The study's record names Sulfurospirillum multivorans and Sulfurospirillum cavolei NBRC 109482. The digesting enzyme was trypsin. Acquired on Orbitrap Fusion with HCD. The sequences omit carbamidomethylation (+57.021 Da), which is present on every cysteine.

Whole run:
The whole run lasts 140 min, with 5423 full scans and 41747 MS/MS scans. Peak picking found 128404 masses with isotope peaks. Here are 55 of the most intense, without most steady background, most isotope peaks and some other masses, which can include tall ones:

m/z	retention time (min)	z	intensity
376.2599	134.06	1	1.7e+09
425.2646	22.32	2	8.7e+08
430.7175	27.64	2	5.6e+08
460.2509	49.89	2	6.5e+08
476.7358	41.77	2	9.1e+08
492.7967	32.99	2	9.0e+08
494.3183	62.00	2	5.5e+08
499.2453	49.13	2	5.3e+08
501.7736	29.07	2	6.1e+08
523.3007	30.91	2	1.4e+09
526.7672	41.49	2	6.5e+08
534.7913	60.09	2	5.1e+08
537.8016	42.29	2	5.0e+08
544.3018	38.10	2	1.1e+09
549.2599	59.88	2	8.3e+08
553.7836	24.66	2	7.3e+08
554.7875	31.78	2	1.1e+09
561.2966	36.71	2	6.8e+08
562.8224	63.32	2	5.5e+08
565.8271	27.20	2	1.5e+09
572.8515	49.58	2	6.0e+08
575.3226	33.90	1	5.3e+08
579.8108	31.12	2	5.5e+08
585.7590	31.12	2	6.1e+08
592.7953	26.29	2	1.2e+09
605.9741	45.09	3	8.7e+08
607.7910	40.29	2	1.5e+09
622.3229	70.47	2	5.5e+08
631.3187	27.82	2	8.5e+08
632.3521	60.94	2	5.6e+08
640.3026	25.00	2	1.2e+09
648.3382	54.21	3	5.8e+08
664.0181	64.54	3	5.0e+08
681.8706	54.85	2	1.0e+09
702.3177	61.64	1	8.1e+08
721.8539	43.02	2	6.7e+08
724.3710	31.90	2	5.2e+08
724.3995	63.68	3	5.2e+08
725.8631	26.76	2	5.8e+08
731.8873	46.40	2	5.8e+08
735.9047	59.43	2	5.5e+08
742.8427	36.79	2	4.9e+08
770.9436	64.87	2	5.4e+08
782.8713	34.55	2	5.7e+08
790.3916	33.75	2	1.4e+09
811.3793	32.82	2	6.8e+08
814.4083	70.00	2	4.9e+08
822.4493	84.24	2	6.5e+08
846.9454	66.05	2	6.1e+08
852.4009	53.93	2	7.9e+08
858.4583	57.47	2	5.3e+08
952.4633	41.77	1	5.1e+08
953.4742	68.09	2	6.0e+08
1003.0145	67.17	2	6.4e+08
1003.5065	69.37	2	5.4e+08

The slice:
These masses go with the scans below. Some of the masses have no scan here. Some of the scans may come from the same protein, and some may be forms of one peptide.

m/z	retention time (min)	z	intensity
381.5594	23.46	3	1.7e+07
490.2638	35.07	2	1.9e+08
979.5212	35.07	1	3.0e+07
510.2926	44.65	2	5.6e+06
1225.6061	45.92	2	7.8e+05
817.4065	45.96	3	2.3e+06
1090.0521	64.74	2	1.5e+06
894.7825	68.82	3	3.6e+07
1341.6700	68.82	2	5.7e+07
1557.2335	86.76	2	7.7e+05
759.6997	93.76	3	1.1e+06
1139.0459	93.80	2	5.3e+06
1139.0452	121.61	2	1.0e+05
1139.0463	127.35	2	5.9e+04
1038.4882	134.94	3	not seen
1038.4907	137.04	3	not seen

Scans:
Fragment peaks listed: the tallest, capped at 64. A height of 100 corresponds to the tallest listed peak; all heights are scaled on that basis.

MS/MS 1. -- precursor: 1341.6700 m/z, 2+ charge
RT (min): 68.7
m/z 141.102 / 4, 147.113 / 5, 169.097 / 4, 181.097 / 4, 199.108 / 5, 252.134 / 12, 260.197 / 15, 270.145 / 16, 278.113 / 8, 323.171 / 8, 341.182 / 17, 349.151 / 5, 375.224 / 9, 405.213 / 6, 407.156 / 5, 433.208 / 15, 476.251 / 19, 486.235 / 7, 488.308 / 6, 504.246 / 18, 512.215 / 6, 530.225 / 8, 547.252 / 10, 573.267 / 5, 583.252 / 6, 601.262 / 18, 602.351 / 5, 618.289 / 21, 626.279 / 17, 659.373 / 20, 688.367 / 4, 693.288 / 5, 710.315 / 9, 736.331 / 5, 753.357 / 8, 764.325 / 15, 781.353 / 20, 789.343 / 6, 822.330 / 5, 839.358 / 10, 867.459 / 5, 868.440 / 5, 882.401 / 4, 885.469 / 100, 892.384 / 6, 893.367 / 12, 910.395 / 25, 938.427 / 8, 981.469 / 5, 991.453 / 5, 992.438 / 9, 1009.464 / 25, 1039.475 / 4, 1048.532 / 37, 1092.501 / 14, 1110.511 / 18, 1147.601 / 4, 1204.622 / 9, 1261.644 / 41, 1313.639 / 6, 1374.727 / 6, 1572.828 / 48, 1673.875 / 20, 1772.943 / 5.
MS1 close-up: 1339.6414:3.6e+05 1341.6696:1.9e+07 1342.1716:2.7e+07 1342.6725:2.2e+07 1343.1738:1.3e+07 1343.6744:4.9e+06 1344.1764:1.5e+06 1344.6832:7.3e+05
Suggested sequence: APTAYNYEVTPTIGGVYPEGNLDLK
Chance of being right: 0.99
What each peak is: 885.469 y8; 1572.828 y15; 1261.644 y12; 1048.532 y9; 910.395 b8; 1009.464 b9; 618.289 b6; 659.373 y6; 781.353 b7; 1673.875 y16; 476.251 a5; 1110.511 b10; 601.262 b6-17; 504.246 b5; 341.182 b4; 626.279 internal PEGNLD; 270.145 b3; 260.197 y2; 433.208 internal PTAY; 764.325 b7-17; 1092.501 b10-18; 252.134 b3-18; 893.367 b8-17; 547.252 internal PTAYN; 710.315 internal PTAYNY; 375.224 y3; 1204.622 y11; 992.438 b9-17; 278.113 internal YN; 323.171 b4-18; 753.357 a7; 486.235 b5-18; 488.308 y4; 1374.727 y13; 892.384 b8-18; 512.215 internal AYNY; 1772.943 y17; 991.453 b9-18; 407.156 internal NYE; 199.108 internal PT; 867.459 y8-18; 868.440 y8-17; 981.469 a9; 349.151 internal AYN; 602.351 y5; 147.113 y1; 169.097 b2; 882.401 a8; 141.102 a2; 1147.601 y10; 181.097 internal PT-18

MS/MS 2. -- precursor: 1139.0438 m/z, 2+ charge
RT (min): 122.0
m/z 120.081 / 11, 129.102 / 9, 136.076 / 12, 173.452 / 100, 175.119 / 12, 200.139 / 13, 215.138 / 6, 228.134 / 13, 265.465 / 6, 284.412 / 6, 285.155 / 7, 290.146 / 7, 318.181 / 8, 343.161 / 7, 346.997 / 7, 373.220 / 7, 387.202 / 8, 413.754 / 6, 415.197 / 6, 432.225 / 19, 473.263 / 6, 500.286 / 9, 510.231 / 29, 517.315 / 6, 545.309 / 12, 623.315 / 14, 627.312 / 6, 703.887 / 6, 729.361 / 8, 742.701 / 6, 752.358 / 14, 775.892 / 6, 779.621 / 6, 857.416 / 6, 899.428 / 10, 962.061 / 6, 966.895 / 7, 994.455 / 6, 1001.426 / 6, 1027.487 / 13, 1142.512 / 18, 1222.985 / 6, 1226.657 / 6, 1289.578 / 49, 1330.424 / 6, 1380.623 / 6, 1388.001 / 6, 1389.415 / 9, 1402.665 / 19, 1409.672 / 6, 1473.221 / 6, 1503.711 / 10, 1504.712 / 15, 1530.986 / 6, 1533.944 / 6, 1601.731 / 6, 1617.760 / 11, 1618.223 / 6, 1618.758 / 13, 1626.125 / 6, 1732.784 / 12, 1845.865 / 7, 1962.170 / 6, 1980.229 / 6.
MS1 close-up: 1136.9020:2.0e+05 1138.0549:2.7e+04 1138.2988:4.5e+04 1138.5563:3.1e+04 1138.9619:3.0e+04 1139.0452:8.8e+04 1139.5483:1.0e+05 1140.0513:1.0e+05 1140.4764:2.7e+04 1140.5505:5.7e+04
Suggested sequence: FGINLDNTIFDQFELGYDR
Chance of being right: 0.99
What each peak is: 1289.578 y10; 510.231 y4; 1402.665 y11; 432.225 b4; 1142.512 y9; 1504.712 y12 isotope; 623.315 y5; 752.358 y6; 228.134 internal IN; 1027.487 y8; 1618.758 y13 isotope; 200.139 internal IN-28; 1732.784 y14; 545.309 b5; 175.119 y1; 136.076 Imm-Y; 120.081 Imm-F; 1617.760 y13; 899.428 y7; 1503.711 y12; 318.181 b3; 290.146 y2; 1845.865 y15; 285.155 internal GIN; 343.161 internal NLD; 857.416 b8-18; 215.138 internal TI; 517.315 a5; 415.197 b4-17

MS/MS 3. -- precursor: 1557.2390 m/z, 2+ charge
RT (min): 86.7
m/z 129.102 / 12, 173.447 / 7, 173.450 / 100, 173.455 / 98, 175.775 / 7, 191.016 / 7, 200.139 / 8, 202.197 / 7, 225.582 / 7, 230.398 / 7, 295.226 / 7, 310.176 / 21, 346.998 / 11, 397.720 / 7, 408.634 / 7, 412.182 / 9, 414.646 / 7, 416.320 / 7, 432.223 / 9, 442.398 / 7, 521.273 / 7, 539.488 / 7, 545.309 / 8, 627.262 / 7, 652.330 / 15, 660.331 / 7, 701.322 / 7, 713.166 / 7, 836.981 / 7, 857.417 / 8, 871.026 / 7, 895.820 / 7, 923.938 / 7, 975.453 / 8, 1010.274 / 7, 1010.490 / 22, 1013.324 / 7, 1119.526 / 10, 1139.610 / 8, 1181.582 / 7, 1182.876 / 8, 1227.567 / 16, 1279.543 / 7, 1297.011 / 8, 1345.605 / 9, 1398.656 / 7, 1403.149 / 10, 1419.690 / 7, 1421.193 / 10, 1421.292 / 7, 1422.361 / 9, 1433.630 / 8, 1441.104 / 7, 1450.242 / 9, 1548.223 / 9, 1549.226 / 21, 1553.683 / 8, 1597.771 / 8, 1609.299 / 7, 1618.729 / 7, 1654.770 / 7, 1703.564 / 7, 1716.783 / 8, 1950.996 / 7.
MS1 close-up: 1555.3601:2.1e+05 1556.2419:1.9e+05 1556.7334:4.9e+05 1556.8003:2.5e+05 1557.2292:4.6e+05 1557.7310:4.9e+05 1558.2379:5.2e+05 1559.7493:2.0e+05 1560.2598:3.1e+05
Suggested sequence: FGINLDNTIFDQFELGYDRSDNIDYK as its M+1 isotope
Chance of being right: 0.90
What each peak is: 1010.490 y8; 310.176 y2; 652.330 y5; 129.102 y1-18; 1119.526 y18^2; 1548.223 parent-17^2; 1345.605 y11; 432.223 b4; 545.309 b5; 1716.783 y14-18; 857.417 b8-18; 660.331 b6; 1654.770 b14

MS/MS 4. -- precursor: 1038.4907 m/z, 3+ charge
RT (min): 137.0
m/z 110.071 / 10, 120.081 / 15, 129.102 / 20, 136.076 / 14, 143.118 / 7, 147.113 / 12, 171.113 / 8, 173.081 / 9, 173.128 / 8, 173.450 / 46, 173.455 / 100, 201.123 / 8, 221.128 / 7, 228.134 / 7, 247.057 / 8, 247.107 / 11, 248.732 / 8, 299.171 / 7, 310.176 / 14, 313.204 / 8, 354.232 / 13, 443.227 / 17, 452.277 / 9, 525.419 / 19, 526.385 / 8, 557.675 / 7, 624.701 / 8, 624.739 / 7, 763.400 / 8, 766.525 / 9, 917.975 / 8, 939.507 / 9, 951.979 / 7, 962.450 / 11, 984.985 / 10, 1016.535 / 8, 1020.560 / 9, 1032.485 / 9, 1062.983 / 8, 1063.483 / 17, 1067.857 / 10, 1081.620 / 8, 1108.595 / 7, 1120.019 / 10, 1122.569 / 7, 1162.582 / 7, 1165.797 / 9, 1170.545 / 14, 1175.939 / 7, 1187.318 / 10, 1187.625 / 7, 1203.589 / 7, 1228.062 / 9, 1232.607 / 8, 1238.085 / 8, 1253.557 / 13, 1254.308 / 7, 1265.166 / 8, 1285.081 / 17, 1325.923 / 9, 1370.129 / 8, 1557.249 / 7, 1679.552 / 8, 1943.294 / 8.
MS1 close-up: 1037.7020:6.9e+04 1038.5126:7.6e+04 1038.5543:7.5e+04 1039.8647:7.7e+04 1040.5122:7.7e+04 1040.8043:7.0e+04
Suggested sequence: FGINLDNTIFDQFELGYDRSDN(deam)IDYK
Chance of being right: 0.40
Close rivals: FGINLDNTIFDQ(deam)FELGYDRSDNIDYK 0.10
The fragments leave the site open.
What each peak is (best match): 129.102 y1-18; 1285.081 y21^2; 1063.483 y17^2; 120.081 Imm-F; 310.176 y2; 1170.545 y19^2; 136.076 Imm-Y; 147.113 y1; 1120.019 y18^2; 1032.485 parent-18^3; 1232.607 b11-18

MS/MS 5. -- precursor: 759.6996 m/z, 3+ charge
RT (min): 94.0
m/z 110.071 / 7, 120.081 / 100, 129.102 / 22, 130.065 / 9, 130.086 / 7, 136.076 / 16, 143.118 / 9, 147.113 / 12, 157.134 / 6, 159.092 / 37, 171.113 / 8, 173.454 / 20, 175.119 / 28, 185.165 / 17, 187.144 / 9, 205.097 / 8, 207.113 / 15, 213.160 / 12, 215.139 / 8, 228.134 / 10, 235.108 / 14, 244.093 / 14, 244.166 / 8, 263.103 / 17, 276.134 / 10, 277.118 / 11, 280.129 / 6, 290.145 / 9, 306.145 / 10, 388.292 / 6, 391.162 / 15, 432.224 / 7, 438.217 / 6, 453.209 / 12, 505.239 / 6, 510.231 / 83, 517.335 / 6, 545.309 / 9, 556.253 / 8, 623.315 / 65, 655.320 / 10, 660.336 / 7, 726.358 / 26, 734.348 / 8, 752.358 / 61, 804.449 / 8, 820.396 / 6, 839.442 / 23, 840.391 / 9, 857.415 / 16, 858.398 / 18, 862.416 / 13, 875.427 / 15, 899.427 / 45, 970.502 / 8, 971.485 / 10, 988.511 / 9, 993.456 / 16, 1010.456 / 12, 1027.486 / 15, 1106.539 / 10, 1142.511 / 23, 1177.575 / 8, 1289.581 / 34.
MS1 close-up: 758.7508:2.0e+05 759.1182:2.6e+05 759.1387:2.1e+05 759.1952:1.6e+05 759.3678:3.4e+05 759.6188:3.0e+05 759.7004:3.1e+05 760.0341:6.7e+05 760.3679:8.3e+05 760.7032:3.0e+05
Same neutral mass as scan 2, in a different charge state, but 28 min earlier. Shared peaks include that scan's y2, y4, y5, y6, y7, y8, y9 and y10.
Suggested sequence: FGINLDNTIFDQFELGYDR
Chance of being right: 0.99
What each peak is: 120.081 Imm-F; 510.231 y4; 623.315 y5; 752.358 y6; 899.427 y7; 1289.581 y10; 175.119 y1; 1142.511 y9; 858.398 b8-17; 263.103 internal FD; 136.076 Imm-Y; 857.415 b8-18; 875.427 b8; 1027.486 y8; 391.162 internal FDQ; 235.108 internal FD-28; 244.093 internal DQ; 453.209 y3; 1010.456 y8-17; 277.118 internal FE; 228.134 internal IN; 276.134 internal QF; 971.485 b9-17; 988.511 b9; 187.144 internal TI-28; 290.145 y2; 545.309 b5; 143.118 internal GI-28; 970.502 b9-18; 215.139 internal TI; 734.348 y6-18; 171.113 internal GI; 205.097 b2; 432.224 b4; 660.336 b6; 505.239 y8-18^2

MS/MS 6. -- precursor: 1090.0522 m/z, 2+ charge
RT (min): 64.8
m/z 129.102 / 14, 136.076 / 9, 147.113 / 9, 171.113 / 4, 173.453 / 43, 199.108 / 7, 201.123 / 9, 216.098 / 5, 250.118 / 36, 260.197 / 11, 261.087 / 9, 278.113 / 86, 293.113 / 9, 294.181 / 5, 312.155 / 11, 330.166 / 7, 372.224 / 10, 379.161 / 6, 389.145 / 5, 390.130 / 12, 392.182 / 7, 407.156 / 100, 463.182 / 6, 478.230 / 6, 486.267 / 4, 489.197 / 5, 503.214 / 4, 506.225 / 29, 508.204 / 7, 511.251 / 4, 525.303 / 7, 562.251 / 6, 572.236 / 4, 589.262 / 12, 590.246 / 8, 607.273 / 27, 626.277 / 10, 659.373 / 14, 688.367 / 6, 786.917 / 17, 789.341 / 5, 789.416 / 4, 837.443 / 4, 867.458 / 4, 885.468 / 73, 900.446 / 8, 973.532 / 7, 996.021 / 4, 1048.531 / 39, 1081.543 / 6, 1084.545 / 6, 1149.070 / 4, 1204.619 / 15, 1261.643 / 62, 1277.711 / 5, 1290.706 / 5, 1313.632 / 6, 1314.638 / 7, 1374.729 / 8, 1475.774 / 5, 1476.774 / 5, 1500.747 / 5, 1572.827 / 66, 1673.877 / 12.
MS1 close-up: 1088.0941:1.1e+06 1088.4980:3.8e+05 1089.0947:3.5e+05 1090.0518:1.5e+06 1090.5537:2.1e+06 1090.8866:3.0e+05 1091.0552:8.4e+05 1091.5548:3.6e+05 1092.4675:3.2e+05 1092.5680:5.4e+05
Compared with scan 1, this peptide measures about 503.24 Da lighter. Recurring here: scan 1's y6, y8, y9, y11, y12, y13, y15 and y16. Moved by the same mass: scan 1's b7 to 278.113 (b2 here), b8 to 407.156 (b3 here), b9 to 506.225 (b4 here), b10 to 607.273 (b5 here).
Suggested sequence: NYEVTPTIGGVYPEGNLDLK
Chance of being right: 0.99
What each peak is: 407.156 b3; 278.113 b2; 885.468 y8; 1572.827 y15; 1261.643 y12; 1048.531 y9; 250.118 a2; 506.225 b4; 607.273 b5; 786.917 y15^2; 1204.619 y11; 129.102 y1-18; 659.373 y6; 390.130 b3-17; 1673.877 y16; 589.262 b5-18; 260.197 y2; 312.155 internal EVT-18; 626.277 internal PEGNLD; 136.076 Imm-Y; 147.113 y1; 261.087 b2-17; 293.113 internal YE; 201.123 internal VT; 590.246 b5-17; 900.446 b8-18; 1374.729 y13; 525.303 internal PTIGGV; 199.108 internal TP; 330.166 internal EVT; 392.182 internal YEV; 478.230 a4; 379.161 a3; 1081.543 parent-17^2; 489.197 b4-17; 389.145 b3-18; 1476.774 y14 isotope; 1475.774 y14; 837.443 y16^2; 171.113 internal IG; 511.251 internal PEGNL; 867.458 y8-18

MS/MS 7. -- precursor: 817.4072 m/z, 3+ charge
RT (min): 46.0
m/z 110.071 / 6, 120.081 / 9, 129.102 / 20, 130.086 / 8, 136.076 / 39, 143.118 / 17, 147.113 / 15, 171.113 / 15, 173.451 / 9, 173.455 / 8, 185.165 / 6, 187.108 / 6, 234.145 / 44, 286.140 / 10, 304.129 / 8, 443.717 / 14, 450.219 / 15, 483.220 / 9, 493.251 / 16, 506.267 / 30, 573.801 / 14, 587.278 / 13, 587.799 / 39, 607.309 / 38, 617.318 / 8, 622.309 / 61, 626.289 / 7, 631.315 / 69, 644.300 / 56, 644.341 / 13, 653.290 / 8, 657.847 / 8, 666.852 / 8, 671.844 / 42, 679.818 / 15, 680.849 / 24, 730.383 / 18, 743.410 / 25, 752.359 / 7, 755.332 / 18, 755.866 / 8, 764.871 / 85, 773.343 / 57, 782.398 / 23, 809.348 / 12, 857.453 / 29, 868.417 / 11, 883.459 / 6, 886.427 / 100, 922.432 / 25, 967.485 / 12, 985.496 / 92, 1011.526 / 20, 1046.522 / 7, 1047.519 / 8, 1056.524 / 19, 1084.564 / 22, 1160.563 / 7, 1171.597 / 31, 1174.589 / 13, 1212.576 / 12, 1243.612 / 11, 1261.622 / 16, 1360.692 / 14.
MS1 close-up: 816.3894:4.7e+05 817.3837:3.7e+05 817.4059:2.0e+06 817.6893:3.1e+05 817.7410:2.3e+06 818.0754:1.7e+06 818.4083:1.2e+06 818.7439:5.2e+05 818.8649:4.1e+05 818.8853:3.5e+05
Suggested sequence: VADFMKQNPGYNVVLEGHTDSK as its M+1 isotope
Chance of being right: 0.85
What each peak is: 886.427 y8; 985.496 y9; 773.343 y7; 644.300 y6; 234.145 y2; 136.076 Imm-Y; 1084.564 y10; 129.102 y1-18; 755.332 y7-18; 143.118 a2; 493.251 y9^2; 171.113 b2; 450.219 y4; 147.113 y1; 443.717 y8^2; 587.278 y5; 967.485 y9-18; 868.417 y8-18; 286.140 b3; 120.081 Imm-F; 130.086 y1-17; 626.289 b11^2; 110.071 Imm-H

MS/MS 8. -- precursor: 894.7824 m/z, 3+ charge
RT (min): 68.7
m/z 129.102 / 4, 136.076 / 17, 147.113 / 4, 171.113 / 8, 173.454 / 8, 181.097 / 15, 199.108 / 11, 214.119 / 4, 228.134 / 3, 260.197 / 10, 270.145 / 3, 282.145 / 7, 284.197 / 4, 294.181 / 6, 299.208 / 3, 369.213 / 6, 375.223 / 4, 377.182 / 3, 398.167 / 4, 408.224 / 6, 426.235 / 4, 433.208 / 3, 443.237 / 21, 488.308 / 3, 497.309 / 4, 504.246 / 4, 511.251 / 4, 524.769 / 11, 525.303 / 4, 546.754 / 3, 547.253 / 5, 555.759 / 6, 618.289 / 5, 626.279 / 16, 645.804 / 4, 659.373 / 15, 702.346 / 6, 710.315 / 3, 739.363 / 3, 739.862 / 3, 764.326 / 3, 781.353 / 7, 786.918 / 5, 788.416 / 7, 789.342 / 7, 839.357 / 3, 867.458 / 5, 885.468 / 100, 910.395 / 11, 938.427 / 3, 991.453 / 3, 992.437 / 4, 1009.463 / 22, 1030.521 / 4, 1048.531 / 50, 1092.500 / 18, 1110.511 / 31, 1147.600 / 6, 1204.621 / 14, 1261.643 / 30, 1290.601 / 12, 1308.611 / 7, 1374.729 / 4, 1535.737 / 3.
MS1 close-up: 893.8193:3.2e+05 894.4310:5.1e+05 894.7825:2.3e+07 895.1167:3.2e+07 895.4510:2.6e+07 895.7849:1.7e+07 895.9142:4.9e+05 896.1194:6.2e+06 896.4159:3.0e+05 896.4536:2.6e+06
Same neutral mass as scan 1, in a different charge state and at about the same time. Shared peaks include scan 1's y4, y6, y8, y9, y10, y11, y12 and y13.
Suggested sequence: APTAYNYEVTPTIGGVYPEGNLDLK
Chance of being right: 0.98
What each peak is: 885.468 y8; 1048.531 y9; 1110.511 b10; 1261.643 y12; 1009.463 b9; 443.237 y8^2; 1092.500 b10-18; 136.076 Imm-Y; 626.279 internal PEGNLD; 181.097 internal PT-18; 659.373 y6; 1204.621 y11; 1290.601 b12-18; 910.395 b8; 524.769 y9^2; 199.108 internal PT; 260.197 y2; 171.113 internal IG; 1308.611 b12; 781.353 b7; 788.416 y7; 1147.600 y10; 369.213 internal PTIG; 547.253 internal PTAYN; 786.918 y15^2; 618.289 b6; 867.458 y8-18; 426.235 internal PTIGG; 214.119 internal GGV; 504.246 b5; 992.437 b9-17; 375.223 y3; 129.102 y1-18; 525.303 internal PTIGGV; 147.113 y1; 1374.729 y13; 398.167 internal PEGN; 511.251 internal PEGNL; 1030.521 y9-18; 228.134 internal NL; 433.208 internal PTAY; 488.308 y4; 270.145 b3; 1535.737 b15; 991.453 b9-18; 764.326 b7-17; 710.315 internal PTAYNY; 377.182 internal GGVY

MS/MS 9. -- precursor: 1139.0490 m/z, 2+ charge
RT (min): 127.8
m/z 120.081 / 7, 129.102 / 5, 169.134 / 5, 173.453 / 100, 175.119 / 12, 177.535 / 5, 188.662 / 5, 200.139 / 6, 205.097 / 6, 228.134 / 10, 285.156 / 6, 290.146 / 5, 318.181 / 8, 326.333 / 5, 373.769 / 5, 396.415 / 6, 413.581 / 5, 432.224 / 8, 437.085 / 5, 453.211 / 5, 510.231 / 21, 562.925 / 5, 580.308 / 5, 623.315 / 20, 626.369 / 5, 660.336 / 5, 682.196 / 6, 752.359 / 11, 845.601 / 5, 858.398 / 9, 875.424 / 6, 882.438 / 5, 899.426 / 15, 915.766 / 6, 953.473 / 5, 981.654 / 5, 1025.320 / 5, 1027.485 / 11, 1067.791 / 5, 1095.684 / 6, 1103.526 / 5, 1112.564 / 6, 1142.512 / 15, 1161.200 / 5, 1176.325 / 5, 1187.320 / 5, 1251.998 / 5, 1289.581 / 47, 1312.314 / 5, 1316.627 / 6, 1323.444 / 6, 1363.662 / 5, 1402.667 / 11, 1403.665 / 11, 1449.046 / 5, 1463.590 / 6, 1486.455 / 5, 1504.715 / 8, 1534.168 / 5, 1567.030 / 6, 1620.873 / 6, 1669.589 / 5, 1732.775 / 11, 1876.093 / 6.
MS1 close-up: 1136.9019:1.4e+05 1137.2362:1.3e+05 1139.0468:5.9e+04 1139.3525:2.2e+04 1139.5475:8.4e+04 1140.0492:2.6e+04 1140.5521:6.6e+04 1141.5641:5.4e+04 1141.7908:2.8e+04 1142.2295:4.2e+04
The same neutral mass as scan 5, at another charge, but 34 min later. Recurring here: scan 5's y3, y4, y5, y6, y7, y8, y9 and y10.
Suggested sequence: FGINLDNTIFDQFELGYDR
Chance of being right: 0.99
What each peak is: 1289.581 y10; 510.231 y4; 623.315 y5; 899.426 y7; 1142.512 y9; 175.119 y1; 1403.665 y11 isotope; 1732.775 y14; 1402.667 y11; 1027.485 y8; 752.359 y6; 858.398 b8-17; 432.224 b4; 318.181 b3; 120.081 Imm-F; 285.156 internal GIN; 205.097 b2; 875.424 b8; 453.211 y3; 660.336 b6; 290.146 y2

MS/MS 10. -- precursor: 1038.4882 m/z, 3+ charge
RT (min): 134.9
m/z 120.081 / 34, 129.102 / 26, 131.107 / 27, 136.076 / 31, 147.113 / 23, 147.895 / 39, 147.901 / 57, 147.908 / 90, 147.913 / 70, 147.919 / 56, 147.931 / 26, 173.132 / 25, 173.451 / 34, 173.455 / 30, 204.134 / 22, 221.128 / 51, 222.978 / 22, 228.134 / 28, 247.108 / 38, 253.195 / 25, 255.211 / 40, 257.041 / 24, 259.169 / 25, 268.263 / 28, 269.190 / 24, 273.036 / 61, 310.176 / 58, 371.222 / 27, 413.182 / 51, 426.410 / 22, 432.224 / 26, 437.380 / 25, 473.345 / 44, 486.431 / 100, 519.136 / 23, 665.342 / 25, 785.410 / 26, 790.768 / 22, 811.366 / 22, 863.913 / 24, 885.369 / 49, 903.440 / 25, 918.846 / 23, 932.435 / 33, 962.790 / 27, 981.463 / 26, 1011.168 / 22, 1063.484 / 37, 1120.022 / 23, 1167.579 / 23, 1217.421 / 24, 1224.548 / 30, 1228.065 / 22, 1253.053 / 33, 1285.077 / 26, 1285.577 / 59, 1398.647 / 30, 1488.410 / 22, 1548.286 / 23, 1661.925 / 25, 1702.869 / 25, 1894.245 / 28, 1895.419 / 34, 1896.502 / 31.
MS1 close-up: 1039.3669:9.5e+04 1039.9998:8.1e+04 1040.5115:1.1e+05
Suggested sequence: FGINLDNTIFDQFELGYDRSDN(deam)IDYK
Chance of being right: 0.70
Close rivals: FGINLDNTIFDQ(deam)FELGYDRSDNIDYK 0.15
The fragments leave the site open.
What each peak is (best match): 1285.577 y21^2 isotope; 310.176 y2; 1063.484 y17^2; 120.081 Imm-F; 932.435 y15^2; 136.076 Imm-Y; 1398.647 y23^2; 129.102 y1-18; 432.224 b4; 1285.077 y21^2; 1120.022 y18^2; 147.113 y1

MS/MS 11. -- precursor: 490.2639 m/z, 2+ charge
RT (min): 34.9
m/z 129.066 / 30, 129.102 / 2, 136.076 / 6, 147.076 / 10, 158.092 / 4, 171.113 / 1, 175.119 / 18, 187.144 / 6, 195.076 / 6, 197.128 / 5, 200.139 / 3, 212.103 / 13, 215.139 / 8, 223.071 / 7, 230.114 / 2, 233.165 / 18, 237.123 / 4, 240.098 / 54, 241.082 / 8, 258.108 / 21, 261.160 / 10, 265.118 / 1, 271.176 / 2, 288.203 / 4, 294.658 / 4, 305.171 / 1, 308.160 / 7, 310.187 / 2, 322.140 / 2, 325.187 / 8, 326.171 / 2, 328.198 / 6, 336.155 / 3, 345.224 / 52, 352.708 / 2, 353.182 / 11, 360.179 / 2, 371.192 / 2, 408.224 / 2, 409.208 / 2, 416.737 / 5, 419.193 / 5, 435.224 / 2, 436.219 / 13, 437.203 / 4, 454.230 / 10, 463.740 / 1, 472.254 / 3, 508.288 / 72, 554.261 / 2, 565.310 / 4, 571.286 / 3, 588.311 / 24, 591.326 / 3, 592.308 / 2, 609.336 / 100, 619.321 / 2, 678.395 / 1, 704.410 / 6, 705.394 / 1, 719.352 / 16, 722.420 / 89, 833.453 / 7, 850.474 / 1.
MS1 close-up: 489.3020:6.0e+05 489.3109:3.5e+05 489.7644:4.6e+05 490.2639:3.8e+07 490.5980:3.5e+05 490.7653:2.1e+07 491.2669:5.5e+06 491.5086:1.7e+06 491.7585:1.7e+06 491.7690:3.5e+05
Suggested sequence: EQLTYGLR
Chance of being right: 0.99
What each peak is: 609.336 y5; 722.420 y6; 508.288 y4; 240.098 b2-18; 345.224 y3; 258.108 b2; 175.119 y1; 353.182 b3-18; 454.230 b4-18; 241.082 b2-17; 215.139 internal LT; 833.453 y7-17; 704.410 y6-18; 187.144 internal LT-28; 136.076 Imm-Y; 328.198 y3-17; 416.737 y7-18^2; 197.128 internal LT-18; 288.203 y2; 237.123 internal TY-28; 158.092 y1-17; 591.326 y5-18; 592.308 y5-17; 371.192 b3; 352.708 y6-18^2; 322.140 internal TYG; 271.176 y2-17; 435.224 internal LTYG; 230.114 a2; 705.394 y6-17; 265.118 internal TY; 305.171 y5^2; 171.113 internal GL; 850.474 y7

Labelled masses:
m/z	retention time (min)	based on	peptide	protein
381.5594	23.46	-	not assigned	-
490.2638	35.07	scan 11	EQLTYGLR	Outer membrane peptidoglycan-binding protein (A0AA86ANZ5)
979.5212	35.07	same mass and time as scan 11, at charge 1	EQLTYGLR	Outer membrane peptidoglycan-binding protein (A0AA86ANZ5)
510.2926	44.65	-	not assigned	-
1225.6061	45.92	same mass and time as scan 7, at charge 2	VADFMKQNPGYNVVLEGHTDSK as its M+1 isotope	a variant or close relative of Outer membrane peptidoglycan-binding protein (A0AA86ANZ5)
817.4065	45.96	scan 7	VADFMKQNPGYNVVLEGHTDSK as its M+1 isotope	a variant or close relative of Outer membrane peptidoglycan-binding protein (A0AA86ANZ5)
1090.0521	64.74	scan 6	NYEVTPTIGGVYPEGNLDLK	Outer membrane peptidoglycan-binding protein (A0AA86ANZ5)
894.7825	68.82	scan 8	APTAYNYEVTPTIGGVYPEGNLDLK	Outer membrane peptidoglycan-binding protein (A0AA86ANZ5)
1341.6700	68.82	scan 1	APTAYNYEVTPTIGGVYPEGNLDLK	Outer membrane peptidoglycan-binding protein (A0AA86ANZ5)
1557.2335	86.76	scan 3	FGINLDNTIFDQFELGYDRSDNIDYK as its M+1 isotope	Outer membrane peptidoglycan-binding protein (A0AA86ANZ5)
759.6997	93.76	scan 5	FGINLDNTIFDQFELGYDR	Outer membrane peptidoglycan-binding protein (A0AA86ANZ5)
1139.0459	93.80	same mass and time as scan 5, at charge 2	FGINLDNTIFDQFELGYDR	Outer membrane peptidoglycan-binding protein (A0AA86ANZ5)
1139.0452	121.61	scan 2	FGINLDNTIFDQFELGYDR	Outer membrane peptidoglycan-binding protein (A0AA86ANZ5)
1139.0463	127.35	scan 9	FGINLDNTIFDQFELGYDR	Outer membrane peptidoglycan-binding protein (A0AA86ANZ5)
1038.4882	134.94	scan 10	FGINLDNTIFDQFELGYDRSDN(deam)IDYK (site uncertain)	Outer membrane peptidoglycan-binding protein (A0AA86ANZ5)
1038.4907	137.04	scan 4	FGINLDNTIFDQFELGYDRSDN(deam)IDYK (only a guess)	Outer membrane peptidoglycan-binding protein (A0AA86ANZ5), if the peptide is right

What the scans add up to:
- Scans 1, 2, 3, 5, 6, 7, 8, 9, 10 and 11: 6 peptides of Outer membrane peptidoglycan-binding protein (SMUL_2633, A0AA86ANZ5) or of its close relatives. Scan 4 may belong here too.